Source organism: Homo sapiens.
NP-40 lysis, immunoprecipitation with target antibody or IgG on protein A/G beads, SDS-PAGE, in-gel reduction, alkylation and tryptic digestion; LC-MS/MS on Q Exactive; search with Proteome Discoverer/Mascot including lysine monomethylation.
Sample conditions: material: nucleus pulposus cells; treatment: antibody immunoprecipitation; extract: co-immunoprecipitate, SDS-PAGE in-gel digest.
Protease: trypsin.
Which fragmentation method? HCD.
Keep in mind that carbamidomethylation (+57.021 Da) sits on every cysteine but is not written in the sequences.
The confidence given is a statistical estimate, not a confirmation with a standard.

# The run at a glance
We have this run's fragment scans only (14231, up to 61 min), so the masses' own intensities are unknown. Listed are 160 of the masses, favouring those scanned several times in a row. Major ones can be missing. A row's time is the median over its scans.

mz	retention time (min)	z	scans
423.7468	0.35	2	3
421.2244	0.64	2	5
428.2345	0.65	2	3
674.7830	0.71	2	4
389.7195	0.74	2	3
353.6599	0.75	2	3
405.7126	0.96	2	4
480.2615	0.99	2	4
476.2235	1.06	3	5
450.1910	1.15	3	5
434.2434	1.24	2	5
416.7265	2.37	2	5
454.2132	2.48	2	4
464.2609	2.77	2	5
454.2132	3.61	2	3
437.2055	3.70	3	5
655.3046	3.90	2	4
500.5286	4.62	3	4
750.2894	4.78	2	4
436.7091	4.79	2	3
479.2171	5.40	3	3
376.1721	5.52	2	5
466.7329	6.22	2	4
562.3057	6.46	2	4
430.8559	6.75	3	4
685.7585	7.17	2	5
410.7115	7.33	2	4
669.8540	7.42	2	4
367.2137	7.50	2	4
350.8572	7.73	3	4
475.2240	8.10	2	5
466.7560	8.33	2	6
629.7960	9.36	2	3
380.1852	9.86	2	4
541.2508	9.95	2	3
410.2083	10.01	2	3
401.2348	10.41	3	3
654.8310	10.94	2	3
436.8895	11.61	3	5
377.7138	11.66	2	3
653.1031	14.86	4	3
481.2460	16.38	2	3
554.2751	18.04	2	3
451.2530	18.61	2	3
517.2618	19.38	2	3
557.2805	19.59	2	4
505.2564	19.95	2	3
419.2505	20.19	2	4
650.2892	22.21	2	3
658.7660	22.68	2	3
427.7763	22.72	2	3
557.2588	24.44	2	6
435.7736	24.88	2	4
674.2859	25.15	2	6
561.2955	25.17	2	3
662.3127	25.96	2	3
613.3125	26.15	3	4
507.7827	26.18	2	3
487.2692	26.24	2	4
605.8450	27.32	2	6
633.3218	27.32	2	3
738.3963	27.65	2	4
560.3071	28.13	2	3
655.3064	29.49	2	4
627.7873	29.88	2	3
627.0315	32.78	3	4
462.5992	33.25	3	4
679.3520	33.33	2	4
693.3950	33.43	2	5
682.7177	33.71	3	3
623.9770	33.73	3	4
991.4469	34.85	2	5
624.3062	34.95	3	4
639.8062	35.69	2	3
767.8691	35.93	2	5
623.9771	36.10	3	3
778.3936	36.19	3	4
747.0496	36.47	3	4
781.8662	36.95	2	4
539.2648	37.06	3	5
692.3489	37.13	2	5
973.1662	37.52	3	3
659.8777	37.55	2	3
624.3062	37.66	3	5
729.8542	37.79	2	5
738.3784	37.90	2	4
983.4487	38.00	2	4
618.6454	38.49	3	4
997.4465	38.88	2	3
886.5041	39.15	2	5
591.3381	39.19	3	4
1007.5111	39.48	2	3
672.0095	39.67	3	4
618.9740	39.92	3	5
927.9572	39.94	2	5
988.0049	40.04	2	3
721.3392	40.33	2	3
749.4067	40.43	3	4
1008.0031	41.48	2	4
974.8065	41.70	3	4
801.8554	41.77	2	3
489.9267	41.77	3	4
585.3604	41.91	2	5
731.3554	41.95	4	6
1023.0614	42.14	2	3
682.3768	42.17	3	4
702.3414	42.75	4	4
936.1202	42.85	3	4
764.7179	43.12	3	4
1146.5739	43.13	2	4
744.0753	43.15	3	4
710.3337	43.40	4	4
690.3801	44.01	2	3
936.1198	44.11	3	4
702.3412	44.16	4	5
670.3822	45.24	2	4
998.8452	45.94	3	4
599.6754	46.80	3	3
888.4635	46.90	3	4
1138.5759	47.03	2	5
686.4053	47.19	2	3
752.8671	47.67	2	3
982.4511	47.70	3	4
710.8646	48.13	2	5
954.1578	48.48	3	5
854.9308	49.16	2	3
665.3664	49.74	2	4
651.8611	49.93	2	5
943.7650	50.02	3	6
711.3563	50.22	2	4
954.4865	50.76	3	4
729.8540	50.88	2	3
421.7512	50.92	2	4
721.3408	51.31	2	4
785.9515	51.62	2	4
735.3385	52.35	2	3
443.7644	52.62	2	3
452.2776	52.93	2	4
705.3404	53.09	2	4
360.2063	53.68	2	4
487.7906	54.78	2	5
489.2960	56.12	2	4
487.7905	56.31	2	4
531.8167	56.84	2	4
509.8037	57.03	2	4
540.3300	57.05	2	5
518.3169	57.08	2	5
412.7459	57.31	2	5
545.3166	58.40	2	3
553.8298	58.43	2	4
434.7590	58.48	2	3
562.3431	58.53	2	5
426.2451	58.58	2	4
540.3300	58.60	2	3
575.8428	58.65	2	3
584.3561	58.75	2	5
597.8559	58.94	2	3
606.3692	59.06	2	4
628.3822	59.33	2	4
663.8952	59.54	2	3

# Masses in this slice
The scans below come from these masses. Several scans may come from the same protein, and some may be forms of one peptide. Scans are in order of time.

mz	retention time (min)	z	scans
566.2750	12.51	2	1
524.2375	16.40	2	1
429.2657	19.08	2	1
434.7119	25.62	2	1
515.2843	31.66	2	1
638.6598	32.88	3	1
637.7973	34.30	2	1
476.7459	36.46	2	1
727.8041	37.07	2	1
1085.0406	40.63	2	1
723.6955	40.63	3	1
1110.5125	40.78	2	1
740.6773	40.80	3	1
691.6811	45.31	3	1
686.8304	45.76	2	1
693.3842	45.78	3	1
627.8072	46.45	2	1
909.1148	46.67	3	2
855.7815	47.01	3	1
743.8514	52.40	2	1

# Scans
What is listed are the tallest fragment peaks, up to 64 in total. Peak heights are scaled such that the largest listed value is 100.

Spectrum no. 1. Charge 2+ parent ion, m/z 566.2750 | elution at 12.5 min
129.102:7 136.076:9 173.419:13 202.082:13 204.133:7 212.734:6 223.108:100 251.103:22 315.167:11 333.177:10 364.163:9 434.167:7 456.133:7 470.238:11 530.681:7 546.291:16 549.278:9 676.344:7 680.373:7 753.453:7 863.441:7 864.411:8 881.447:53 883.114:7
ID: SYSNIPHEGK, probability 99%
From: Constitutive coactivator of PPAR-gamma-like protein 1 (FAM120A, Q9NZB2) (or a close relative)
Labelled peaks: 204.133 y2; 333.177 y3; 470.238 y4; 680.373 y6; 881.447 y8; 251.103 b2; 129.102 y1-H2O; 315.167 y3-H2O; 549.278 y5-H2O; 863.441 y8-H2O; 434.167 b4-H2O; 223.108 a2; 202.082 internal-SN; 364.163 internal-PHE; 136.076 immonium Y

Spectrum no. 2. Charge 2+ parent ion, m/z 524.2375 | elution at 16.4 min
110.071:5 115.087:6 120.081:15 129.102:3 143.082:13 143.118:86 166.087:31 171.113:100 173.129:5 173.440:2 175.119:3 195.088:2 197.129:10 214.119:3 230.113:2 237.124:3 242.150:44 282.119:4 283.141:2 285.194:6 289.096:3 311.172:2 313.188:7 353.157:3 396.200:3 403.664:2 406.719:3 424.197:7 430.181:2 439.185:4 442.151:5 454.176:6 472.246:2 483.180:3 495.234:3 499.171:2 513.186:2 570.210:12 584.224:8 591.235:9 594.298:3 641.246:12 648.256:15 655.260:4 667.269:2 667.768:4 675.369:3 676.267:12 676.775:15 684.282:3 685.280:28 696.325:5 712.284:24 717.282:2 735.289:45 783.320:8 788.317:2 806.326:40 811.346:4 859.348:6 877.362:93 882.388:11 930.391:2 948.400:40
ID: VAAASGHCGAF, probability 99%
From: Constitutive coactivator of PPAR-gamma-like protein 1 (FAM120A, Q9NZB2)
Labelled peaks: 166.087 y1; 237.124 y2; 454.176 y4; 591.235 y5; 648.256 y6; 735.289 y7; 806.326 y8; 403.664 y8^2; 877.362 y9; 439.185 y9^2; 948.400 y10; 171.113 b2; 242.150 b3; 313.188 b4; 594.298 b7; 811.346 b9; 882.388 b10; 717.282 y7-H2O; 788.317 y8-H2O; 859.348 y9-H2O; 430.181 y9-H2O^2; 930.391 y10-H2O; 143.118 a2; 285.194 a4; 115.087 internal-AA-CO; 143.082 internal-AA; 195.088 internal-GH; 214.119 internal-AAA; 230.113 internal-AAS; 282.119 internal-SGH; 289.096 internal-CGA; 353.157 internal-ASGH; 442.151 internal-SGHC; 110.071 immonium H; 120.081 immonium F

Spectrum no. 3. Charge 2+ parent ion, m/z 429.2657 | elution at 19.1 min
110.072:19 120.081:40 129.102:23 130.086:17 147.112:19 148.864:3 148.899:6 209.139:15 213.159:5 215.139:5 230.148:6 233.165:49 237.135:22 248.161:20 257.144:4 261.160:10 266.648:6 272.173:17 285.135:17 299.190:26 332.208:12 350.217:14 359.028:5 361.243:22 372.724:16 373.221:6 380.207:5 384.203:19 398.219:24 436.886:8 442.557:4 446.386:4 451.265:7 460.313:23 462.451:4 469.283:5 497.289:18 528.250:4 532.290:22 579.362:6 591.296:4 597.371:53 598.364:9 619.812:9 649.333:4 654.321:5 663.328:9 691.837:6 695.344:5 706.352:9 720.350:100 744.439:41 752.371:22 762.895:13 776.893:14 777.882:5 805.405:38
ID: IFHVLTK, probability 99%
From: Constitutive coactivator of PPAR-gamma-like protein 1 (FAM120A, Q9NZB2)
Labelled peaks: 147.112 y1; 248.161 y2; 361.243 y3; 460.313 y4; 597.371 y5; 299.190 y5^2; 744.439 y6; 372.724 y6^2; 261.160 b2; 398.219 b3; 497.289 b4; 129.102 y1-H2O; 130.086 y1-NH3; 230.148 y2-H2O; 579.362 y5-H2O; 380.207 b3-H2O; 233.165 a2; 209.139 internal-HV-CO; 213.159 internal-VL; 215.139 internal-LT; 237.135 internal-HV; 285.135 internal-FH; 350.217 internal-HVL; 384.203 internal-FHV; 451.265 internal-HVLT; 110.072 immonium H; 120.081 immonium F

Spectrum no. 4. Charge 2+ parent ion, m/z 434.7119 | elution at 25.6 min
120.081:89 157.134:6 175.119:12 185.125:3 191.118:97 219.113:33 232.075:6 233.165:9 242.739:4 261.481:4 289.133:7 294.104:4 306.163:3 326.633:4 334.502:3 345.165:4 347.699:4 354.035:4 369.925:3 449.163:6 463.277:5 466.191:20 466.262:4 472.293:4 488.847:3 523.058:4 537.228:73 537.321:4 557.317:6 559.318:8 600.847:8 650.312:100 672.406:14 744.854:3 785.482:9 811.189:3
ID: AFLACMR, probability 99%
From: Constitutive coactivator of PPAR-gamma-like protein 1 (FAM120A, Q9NZB2)
Labelled peaks: 175.119 y1; 306.163 y2; 466.191 y3; 537.228 y4; 650.312 y5; 219.113 b2; 289.133 y2-NH3; 449.163 y3-NH3; 191.118 a2; 232.075 internal-AC; 120.081 immonium F

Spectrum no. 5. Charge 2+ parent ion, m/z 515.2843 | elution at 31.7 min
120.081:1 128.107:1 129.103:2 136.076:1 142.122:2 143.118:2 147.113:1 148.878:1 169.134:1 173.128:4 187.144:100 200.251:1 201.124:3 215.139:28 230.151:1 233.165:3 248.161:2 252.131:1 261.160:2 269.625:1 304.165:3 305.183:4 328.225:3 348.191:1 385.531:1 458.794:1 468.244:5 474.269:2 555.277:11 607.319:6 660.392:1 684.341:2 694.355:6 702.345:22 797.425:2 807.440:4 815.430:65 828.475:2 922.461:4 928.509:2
ID: TILFSYGTK, probability 99%
From: Pentraxin-related protein PTX3 (PTX3, P26022)
Labelled peaks: 147.113 y1; 248.161 y2; 305.183 y3; 468.244 y4; 555.277 y5; 702.345 y6; 815.430 y7; 928.509 y8; 215.139 b2; 328.225 b3; 129.103 y1-H2O; 230.151 y2-H2O; 269.625 y5-NH3^2; 684.341 y6-H2O; 797.425 y7-H2O; 187.144 a2; 233.165 internal-LF-CO; 261.160 internal-LF; 348.191 internal-LFS; 120.081 immonium F; 136.076 immonium Y

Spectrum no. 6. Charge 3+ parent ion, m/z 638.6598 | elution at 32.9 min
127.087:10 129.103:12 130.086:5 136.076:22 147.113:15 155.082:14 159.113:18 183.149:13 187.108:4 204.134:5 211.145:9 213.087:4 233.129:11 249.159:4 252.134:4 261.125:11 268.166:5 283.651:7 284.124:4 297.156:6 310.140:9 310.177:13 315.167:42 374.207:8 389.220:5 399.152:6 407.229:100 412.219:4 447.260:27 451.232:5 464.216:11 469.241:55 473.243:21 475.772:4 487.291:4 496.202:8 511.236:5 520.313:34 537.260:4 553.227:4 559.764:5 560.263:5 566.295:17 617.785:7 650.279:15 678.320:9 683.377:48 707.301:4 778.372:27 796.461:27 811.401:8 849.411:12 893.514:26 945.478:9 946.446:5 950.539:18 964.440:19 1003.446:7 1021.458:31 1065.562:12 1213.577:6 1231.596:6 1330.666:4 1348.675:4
ID: KGEPGPPDADGPLYLPYK, probability 99%
From: Ribosome-binding protein 1 (RRBP1, Q9P2E9)
Labelled peaks: 147.113 y1; 310.177 y2; 407.229 y3; 520.313 y4; 683.377 y5; 796.461 y6; 893.514 y7; 447.260 y7^2; 950.539 y8; 475.772 y8^2; 1065.562 y9; 1348.675 y12; 315.167 b3; 412.219 b4; 469.241 b5; 566.295 b6; 283.651 b6^2; 778.372 b8; 849.411 b9; 964.440 b10; 1021.458 b11; 511.236 b11^2; 559.764 b12^2; 1231.596 b13; 129.103 y1-H2O; 130.086 y1-NH3; 389.220 y3-H2O; 1330.666 y12-H2O; 297.156 b3-H2O; 451.232 b5-H2O; 1003.446 b11-H2O; 1213.577 b13-H2O; 127.087 internal-PG-CO; 155.082 internal-PG; 183.149 internal-PL-CO; 211.145 internal-PL; 213.087 internal-PD; 233.129 internal-PY-CO; 252.134 internal-PGP; 261.125 internal-PY; 268.166 internal-GPL; 284.124 internal-GEP; 310.140 internal-PPD; 374.207 internal-PLY; 399.152 internal-PDAD; 464.216 internal-PGPPD; 487.291 internal-PLYL; 496.202 internal-PPDAD; 553.227 internal-PPDADG; 136.076 immonium Y; 560.263 b12^2 M+1

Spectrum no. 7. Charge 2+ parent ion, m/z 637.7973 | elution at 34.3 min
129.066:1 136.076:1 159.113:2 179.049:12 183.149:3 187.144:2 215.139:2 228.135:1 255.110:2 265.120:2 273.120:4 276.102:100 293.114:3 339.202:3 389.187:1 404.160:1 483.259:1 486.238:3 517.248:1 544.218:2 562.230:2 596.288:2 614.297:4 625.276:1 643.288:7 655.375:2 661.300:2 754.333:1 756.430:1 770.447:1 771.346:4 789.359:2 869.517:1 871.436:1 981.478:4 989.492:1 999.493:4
ID: GSQMGTVQPIPC, probability 99%
From: Constitutive coactivator of PPAR-gamma-like protein 1 (FAM120A, Q9NZB2)
Labelled peaks: 179.049 y1; 276.102 y2; 389.187 y3; 486.238 y4; 614.297 y5; 871.436 y8; 273.120 b3; 404.160 b4; 562.230 b6; 661.300 b7; 789.359 b8; 999.493 b10; 255.110 b3-H2O; 544.218 b6-H2O; 643.288 b7-H2O; 771.346 b8-H2O; 981.478 b10-H2O; 228.135 internal-VQ; 339.202 internal-QPI

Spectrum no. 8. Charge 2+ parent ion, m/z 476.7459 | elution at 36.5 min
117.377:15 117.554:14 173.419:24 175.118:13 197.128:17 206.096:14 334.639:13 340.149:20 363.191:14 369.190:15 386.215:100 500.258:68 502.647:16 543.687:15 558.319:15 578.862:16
ID: (-17.03)-QLDLNPNR, probability 99%
From: Constitutive coactivator of PPAR-gamma-like protein 1 (FAM120A, Q9NZB2)
Labelled peaks: 175.118 y1; 386.215 y3; 500.258 y4; 340.149 b3; 369.190 y3-NH3; 197.128 a2

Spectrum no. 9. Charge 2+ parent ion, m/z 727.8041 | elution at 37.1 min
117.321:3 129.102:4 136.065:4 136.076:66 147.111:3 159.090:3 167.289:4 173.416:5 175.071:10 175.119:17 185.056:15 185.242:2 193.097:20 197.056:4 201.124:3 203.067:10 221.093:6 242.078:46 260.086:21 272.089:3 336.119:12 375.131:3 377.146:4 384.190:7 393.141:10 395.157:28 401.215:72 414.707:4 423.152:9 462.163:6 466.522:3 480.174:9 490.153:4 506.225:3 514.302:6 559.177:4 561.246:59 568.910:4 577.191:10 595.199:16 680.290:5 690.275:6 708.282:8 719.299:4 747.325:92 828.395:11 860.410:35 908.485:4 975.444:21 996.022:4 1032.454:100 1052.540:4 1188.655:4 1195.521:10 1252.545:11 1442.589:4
ID: DSGYGDIWCPER, probability 99%
From: LIM domain only protein 7 (LMO7, Q8WWI1)
Labelled peaks: 175.119 y1; 401.215 y3; 561.246 y4; 747.325 y5; 860.410 y6; 975.444 y7; 1032.454 y8; 1195.521 y9; 1252.545 y10; 203.067 b2; 260.086 b3; 423.152 b4; 480.174 b5; 595.199 b6; 708.282 b7; 384.190 y3-NH3; 185.056 b2-H2O; 242.078 b3-H2O; 462.163 b5-H2O; 577.191 b6-H2O; 690.275 b7-H2O; 175.071 a2; 395.157 a4; 680.290 a7; 719.299 prec-NH3^2; 193.097 internal-GY-CO; 221.093 internal-GY; 336.119 internal-YGD; 393.141 internal-GYGD; 136.076 immonium Y; 159.090 immonium W

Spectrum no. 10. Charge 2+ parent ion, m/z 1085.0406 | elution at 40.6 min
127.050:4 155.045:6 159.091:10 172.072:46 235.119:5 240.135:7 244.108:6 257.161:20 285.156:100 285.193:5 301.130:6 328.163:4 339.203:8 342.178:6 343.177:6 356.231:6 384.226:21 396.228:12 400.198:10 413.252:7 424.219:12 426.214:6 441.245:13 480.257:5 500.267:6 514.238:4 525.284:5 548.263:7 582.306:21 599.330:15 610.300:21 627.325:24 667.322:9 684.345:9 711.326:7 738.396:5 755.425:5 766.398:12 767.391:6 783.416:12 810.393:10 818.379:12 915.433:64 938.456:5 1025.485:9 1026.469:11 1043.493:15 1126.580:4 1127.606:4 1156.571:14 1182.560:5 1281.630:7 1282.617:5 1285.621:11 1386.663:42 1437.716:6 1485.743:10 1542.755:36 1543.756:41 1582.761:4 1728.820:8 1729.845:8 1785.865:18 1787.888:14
ID: GNIVGWGVTEIQPHGGAQYVS, probability 98%
From: Pentraxin-related protein PTX3 (PTX3, P26022)
Labelled peaks: 818.379 y8; 915.433 y9; 1043.493 y10; 1156.571 y11; 1285.621 y12; 1386.663 y13; 1485.743 y14; 1542.755 y15; 1728.820 y16; 1785.865 y17; 172.072 b2; 285.156 b3; 384.226 b4; 441.245 b5; 627.325 b6; 684.345 b7; 783.416 b8; 1126.580 b11; 1025.485 y10-H2O; 1026.469 y10-NH3; 155.045 b2-NH3; 424.219 b5-NH3; 610.300 b6-NH3; 667.322 b7-NH3; 766.398 b8-NH3; 257.161 a3; 356.231 a4; 413.252 a5; 599.330 a6; 755.425 a8; 235.119 internal-PH; 244.108 internal-GW; 301.130 internal-GWG; 339.203 internal-IQP; 343.177 internal-VGW; 400.198 internal-VGWG; 159.091 immonium W; 1543.756 y15 M+1

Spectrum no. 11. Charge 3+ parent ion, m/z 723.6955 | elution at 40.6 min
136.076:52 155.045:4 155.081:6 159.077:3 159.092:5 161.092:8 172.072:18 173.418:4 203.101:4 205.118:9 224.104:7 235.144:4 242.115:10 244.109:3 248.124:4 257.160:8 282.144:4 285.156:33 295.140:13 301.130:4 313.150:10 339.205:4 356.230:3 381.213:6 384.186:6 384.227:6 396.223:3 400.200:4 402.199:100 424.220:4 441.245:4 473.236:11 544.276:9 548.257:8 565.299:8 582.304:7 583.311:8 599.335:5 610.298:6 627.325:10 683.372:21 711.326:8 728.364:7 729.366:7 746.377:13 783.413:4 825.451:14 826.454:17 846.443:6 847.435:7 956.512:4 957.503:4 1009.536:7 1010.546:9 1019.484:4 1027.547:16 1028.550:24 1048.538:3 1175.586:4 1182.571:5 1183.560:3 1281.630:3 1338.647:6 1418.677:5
Same neutral mass as scan 10, at another charge and at about the same time. The peaks in common include scan 10's b2, b3, b4, b5, b6 and b8.
ID: GNIVGWGVTEIQPHGGAQYVS, probability 90%
From: Pentraxin-related protein PTX3 (PTX3, P26022)
Labelled peaks: 205.118 y2; 172.072 b2; 285.156 b3; 384.227 b4; 441.245 b5; 627.325 b6; 783.413 b8; 155.045 b2-NH3; 424.220 b5-NH3; 610.298 b6-NH3; 257.160 a3; 356.230 a4; 599.335 a6; 301.130 internal-GWG; 339.205 internal-IQP; 400.200 internal-VGWG; 548.257 internal-PHGGAQ; 136.076 immonium Y; 159.092 immonium W

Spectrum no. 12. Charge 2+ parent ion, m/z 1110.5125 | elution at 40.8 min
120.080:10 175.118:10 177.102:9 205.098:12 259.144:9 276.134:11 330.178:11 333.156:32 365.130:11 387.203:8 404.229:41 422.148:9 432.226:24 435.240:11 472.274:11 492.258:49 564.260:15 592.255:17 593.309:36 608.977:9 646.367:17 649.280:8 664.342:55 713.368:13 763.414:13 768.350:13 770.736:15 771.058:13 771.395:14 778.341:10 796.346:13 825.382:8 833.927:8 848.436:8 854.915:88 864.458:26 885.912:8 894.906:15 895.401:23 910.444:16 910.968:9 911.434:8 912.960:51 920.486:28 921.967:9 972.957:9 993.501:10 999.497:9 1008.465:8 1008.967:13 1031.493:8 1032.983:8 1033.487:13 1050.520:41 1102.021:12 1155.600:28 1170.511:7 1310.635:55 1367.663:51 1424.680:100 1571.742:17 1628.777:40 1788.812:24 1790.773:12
ID: GFAGVCGFGGPYGETVATGPYR, probability 99%
From: Constitutive coactivator of PPAR-gamma-like protein 1 (FAM120A, Q9NZB2)
Labelled peaks: 175.118 y1; 435.240 y3; 492.258 y4; 593.309 y5; 664.342 y6; 763.414 y7; 864.458 y8; 993.501 y9; 1050.520 y10; 1310.635 y12; 1367.663 y13; 1424.680 y14; 1571.742 y15; 1628.777 y16; 1788.812 y17; 894.906 y17^2; 972.957 y19^2; 1008.465 y20^2; 205.098 b2; 276.134 b3; 333.156 b4; 432.226 b5; 592.255 b6; 649.280 b7; 796.346 b8; 1170.511 b12; 1033.487 y10-NH3; 885.912 y17-H2O^2; 778.341 b8-H2O; 177.102 a2; 404.229 a5; 564.260 a6; 768.350 a8; 1102.021 prec-NH3^2; 365.130 internal-CGF; 422.148 internal-CGFG; 120.080 immonium F; 895.401 y17^2 M+1; 1008.967 y20^2 M+1

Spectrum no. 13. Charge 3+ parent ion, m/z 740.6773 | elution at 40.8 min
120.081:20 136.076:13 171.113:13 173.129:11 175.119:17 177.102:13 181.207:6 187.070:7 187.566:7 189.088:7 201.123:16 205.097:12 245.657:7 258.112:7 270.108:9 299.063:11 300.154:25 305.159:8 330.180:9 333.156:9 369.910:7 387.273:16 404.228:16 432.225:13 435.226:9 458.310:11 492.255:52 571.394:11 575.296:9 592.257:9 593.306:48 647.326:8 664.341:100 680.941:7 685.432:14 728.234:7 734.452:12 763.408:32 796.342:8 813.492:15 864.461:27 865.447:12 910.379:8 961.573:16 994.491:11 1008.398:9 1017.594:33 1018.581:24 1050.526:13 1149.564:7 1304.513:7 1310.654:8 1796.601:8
The same neutral mass as scan 12, at another charge and at about the same time. Shared peaks include scan 12's y1, y4, y5, y6, y7, y8, y10 and y12.
ID: GFAGVCGFGGPYGETVATGPYR, probability 99%
From: Constitutive coactivator of PPAR-gamma-like protein 1 (FAM120A, Q9NZB2)
Labelled peaks: 175.119 y1; 492.255 y4; 593.306 y5; 664.341 y6; 763.408 y7; 864.461 y8; 1050.526 y10; 1310.654 y12; 205.097 b2; 333.156 b4; 432.225 b5; 592.257 b6; 796.342 b8; 910.379 b10; 575.296 y5-H2O; 647.326 y6-NH3; 177.102 a2; 305.159 a4; 404.228 a5; 173.129 internal-TV-CO; 187.070 internal-GE; 201.123 internal-TV; 120.081 immonium F; 136.076 immonium Y
Apparently also in the isolation window: LGEYGFQNALIVR [z=2] - 171.113 b2; 300.154 b3; 387.273 y3; 571.394 y5; 685.432 y6; 813.492 y7

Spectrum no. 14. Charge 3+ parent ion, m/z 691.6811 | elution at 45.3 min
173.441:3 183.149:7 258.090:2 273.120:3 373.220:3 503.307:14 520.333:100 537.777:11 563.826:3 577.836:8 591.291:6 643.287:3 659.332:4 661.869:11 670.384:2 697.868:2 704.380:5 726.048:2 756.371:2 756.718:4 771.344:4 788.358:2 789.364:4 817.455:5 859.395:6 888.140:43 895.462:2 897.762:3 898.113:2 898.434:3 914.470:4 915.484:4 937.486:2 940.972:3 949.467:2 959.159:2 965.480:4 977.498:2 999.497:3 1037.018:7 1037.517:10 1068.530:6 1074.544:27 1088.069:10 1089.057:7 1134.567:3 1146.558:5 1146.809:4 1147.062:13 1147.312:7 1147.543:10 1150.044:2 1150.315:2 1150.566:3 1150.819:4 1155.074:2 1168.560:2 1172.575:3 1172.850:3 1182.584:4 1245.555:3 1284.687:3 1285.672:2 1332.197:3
Against scan 7, this peptide measures about 798.44 Da heavier. Recurring here: that scan's b3, b8 and b10. Moved by the same mass: that scan's y1 to 977.498 (y8 here), y2 to 1074.544 (y9 here), y4 to 1284.687 (y11 here).
ID: GSQMGTVQPIPCLLSMPTR, probability 90%
From: Constitutive coactivator of PPAR-gamma-like protein 1 (FAM120A, Q9NZB2)
Labelled peaks: 373.220 y3; 591.291 y5; 704.380 y6; 817.455 y7; 977.498 y8; 1074.544 y9; 537.777 y9^2; 1284.687 y11; 273.120 b3; 789.364 b8; 999.497 b10; 697.868 y12-H2O^2; 643.287 b7-H2O; 771.344 b8-H2O; 1037.018 prec^2; 1037.517 prec^2 M+1

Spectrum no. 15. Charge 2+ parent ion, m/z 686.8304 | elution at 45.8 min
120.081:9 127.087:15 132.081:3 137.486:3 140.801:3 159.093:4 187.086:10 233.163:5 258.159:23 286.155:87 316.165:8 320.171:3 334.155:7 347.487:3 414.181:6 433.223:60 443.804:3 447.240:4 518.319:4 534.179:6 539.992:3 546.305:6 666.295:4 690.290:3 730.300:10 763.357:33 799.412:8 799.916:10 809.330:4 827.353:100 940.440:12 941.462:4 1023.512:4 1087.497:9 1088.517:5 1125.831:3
ID: VWFLPPVCM(+15.99)AH, probability 98%
From: Constitutive coactivator of PPAR-gamma-like protein 1 (FAM120A, Q9NZB2)
Labelled peaks: 534.179 y4; 730.300 y6; 827.353 y7; 414.181 y7^2; 940.440 y8; 1087.497 y9; 286.155 b2; 433.223 b3; 546.305 b4; 763.357 y7-CH4SO; 1023.512 y9-CH4SO; 258.159 a2; 334.155 internal-WF; 447.240 internal-WFL; 120.081 immonium F; 159.093 immonium W

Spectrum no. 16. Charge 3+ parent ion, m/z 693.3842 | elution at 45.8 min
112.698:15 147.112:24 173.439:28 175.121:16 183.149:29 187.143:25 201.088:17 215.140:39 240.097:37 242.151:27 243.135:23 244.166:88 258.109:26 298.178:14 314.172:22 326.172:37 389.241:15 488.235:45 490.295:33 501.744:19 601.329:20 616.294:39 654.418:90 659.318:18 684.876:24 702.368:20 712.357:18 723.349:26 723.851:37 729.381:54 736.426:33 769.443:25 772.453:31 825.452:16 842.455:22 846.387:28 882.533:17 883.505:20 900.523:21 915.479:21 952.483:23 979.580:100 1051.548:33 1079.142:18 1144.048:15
ID: ITSEGQILEQPLDPSLIPK, probability 99%
From: Coiled-coil domain-containing protein 80 (CCDC80, Q76M96)
Labelled peaks: 147.112 y1; 244.166 y2; 654.418 y6; 769.443 y7; 882.533 y8; 979.580 y9; 490.295 y9^2; 215.140 b2; 488.235 b5; 616.294 b6; 729.381 b7; 842.455 b8; 712.357 b7-NH3; 187.143 a2; 240.097 internal-EQ-H2O; 242.151 internal-QI; 243.135 internal-LE; 258.109 internal-EQ; 298.178 internal-PSL; 326.172 internal-PLD

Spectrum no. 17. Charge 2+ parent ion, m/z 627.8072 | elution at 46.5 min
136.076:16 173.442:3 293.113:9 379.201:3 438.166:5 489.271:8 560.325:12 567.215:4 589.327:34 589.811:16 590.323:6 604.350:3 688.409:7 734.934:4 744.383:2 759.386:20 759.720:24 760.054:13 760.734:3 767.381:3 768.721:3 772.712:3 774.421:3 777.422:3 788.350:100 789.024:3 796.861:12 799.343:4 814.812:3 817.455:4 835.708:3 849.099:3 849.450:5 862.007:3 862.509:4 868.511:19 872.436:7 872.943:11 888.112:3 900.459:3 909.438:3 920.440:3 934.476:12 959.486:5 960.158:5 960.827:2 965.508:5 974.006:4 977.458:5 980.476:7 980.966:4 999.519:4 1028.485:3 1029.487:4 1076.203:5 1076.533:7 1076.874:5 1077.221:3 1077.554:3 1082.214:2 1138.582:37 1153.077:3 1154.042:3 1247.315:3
ID: (-17.03)-QYYEVPITMK, probability 90%
From: Coiled-coil domain-containing protein 80 (CCDC80, Q76M96)
Labelled peaks: 379.201 y3; 589.327 y5; 688.409 y6; 817.455 y7; 438.166 b3; 567.215 b4; 977.458 b8; 136.076 immonium Y

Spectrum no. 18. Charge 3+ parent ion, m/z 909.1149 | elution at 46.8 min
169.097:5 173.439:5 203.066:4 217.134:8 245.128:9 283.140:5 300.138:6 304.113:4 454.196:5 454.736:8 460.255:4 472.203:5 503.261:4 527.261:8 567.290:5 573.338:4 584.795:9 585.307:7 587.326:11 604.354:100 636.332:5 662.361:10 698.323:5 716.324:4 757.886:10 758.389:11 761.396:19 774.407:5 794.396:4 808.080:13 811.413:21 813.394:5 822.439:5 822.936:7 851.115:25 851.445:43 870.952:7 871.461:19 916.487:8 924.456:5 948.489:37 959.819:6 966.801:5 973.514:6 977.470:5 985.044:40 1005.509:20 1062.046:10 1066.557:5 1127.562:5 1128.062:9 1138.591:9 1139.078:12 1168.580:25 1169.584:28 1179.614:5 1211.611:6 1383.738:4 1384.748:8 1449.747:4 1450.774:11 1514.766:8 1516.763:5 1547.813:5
ID: SDTPAMLNPANVPTHLM(+15.99)VLCCVLR, probability 90%
From: Constitutive coactivator of PPAR-gamma-like protein 1 (FAM120A, Q9NZB2)
Labelled peaks: 460.255 y7^2; 1179.614 y9; 1514.766 y12; 757.886 y12^2; 948.489 y16^2; 1005.509 y17^2; 1062.046 y18^2; 1127.562 y19^2; 1211.611 y21^2; 808.080 y21^3; 203.066 b2; 304.113 b3; 472.203 b5; 716.324 b7; 1450.774 y12-CH4SO; 916.487 y16-CH4SO^2; 973.514 y17-CH4SO^2; 454.196 b5-H2O; 698.323 b7-H2O; 758.389 y12^2 M+1; 1128.062 y19^2 M+1

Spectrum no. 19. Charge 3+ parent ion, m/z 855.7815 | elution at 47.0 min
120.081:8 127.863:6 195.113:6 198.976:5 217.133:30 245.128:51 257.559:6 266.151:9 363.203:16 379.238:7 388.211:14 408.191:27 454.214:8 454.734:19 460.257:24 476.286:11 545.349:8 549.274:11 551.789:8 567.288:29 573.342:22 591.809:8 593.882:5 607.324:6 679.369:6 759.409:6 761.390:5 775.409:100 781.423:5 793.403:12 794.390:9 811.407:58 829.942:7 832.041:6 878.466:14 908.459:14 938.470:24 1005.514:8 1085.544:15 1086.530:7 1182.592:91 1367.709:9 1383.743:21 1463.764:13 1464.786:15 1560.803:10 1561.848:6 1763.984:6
ID: QSHTLPFPPPPALPFYPASAYPR(+14.02), probability 80% or another sequence or form, probability 20%
From: Constitutive coactivator of PPAR-gamma-like protein 1 (FAM120A, Q9NZB2), if the peptide is right
Labelled peaks: 607.324 y5; 775.409 y7; 388.211 y7^2; 938.470 y8; 1085.544 y9; 1182.592 y10; 591.809 y10^2; 1463.764 y13; 1560.803 y14; 567.288 b5; 811.407 b7; 908.459 b8; 454.734 b8^2; 1005.514 b9; 551.789 b10^2; 1383.743 b13; 549.274 b5-H2O; 793.403 b7-H2O; 794.390 b7-NH3; 195.113 internal-PP; 217.133 internal-PF-CO; 245.128 internal-PF; 266.151 internal-PPA; 363.203 internal-PPPA; 408.191 internal-PFY; 460.257 internal-PPPPA; 476.286 internal-PPPAL; 573.342 internal-PPPPAL; 120.081 immonium F

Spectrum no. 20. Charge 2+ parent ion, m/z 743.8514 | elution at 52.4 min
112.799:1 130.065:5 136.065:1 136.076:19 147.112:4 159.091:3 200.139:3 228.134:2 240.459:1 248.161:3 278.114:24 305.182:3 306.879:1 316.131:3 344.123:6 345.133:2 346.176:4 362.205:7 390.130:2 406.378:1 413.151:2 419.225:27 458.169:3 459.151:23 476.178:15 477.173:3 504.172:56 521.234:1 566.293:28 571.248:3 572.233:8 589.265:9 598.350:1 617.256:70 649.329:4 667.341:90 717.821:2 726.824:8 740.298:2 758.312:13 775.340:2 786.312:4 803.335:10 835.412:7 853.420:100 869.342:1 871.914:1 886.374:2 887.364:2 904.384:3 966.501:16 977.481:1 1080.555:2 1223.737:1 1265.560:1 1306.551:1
ID: QYASSPWTFGGGTK, probability 99%
Labelled peaks: 147.112 y1; 248.161 y2; 305.182 y3; 362.205 y4; 419.225 y5; 566.293 y6; 667.341 y7; 853.420 y8; 649.329 y7-H2O; 835.412 y8-H2O; 617.256 b6-NH3; 803.335 b7-NH3; 904.384 b8-NH3; 136.076 immonium Y; 159.091 immonium W

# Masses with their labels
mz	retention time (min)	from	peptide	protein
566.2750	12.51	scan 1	SYSNIPHEGK	FAM120A (or a close relative)
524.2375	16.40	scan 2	VAAASGHCGAF	FAM120A
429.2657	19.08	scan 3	IFHVLTK	FAM120A
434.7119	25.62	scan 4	AFLACMR	FAM120A
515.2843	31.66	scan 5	TILFSYGTK	PTX3
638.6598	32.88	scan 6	KGEPGPPDADGPLYLPYK	RRBP1
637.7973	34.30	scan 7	GSQMGTVQPIPC	FAM120A
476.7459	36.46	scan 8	(-17.03)-QLDLNPNR	FAM120A
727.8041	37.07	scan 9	DSGYGDIWCPER	LMO7
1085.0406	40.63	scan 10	GNIVGWGVTEIQPHGGAQYVS	PTX3
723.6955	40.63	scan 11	GNIVGWGVTEIQPHGGAQYVS	PTX3
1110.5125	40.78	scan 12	GFAGVCGFGGPYGETVATGPYR	FAM120A
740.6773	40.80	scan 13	GFAGVCGFGGPYGETVATGPYR	FAM120A
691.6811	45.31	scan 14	GSQMGTVQPIPCLLSMPTR	FAM120A
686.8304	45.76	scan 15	VWFLPPVCM(+15.99)AH	FAM120A
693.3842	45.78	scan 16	ITSEGQILEQPLDPSLIPK	CCDC80
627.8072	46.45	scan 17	(-17.03)-QYYEVPITMK	CCDC80
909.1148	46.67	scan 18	SDTPAMLNPANVPTHLM(+15.99)VLCCVLR	FAM120A
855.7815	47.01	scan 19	QSHTLPFPPPPALPFYPASAYPR(+14.02) (uncertain)	FAM120A, if the peptide is right
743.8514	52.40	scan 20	QYASSPWTFGGGTK	-

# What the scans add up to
- Scans 1, 2, 3, 4, 7, 8, 12, 13, 14, 15 and 18: 10 peptides of Constitutive coactivator of PPAR-gamma-like protein 1 (FAM120A, Q9NZB2). These scans cover residues 136-146, 225-232, 417-426, 520-538, 572-578, 690-720, 887-908 and 912-922 of its 1118 residues. 1 of the peptides could also come from a close relative. Scan 19 may belong here too.
- Scans 5, 10 and 11: 2 peptides of Pentraxin-related protein PTX3 (PTX3, P26022). These scans cover residues 222-230 and 361-381 of its 381 residues.
- Scans 16 and 17: 2 peptides of Coiled-coil domain-containing protein 80 (CCDC80, Q76M96). These scans cover residues 203-221 and 725-734 of its 950 residues.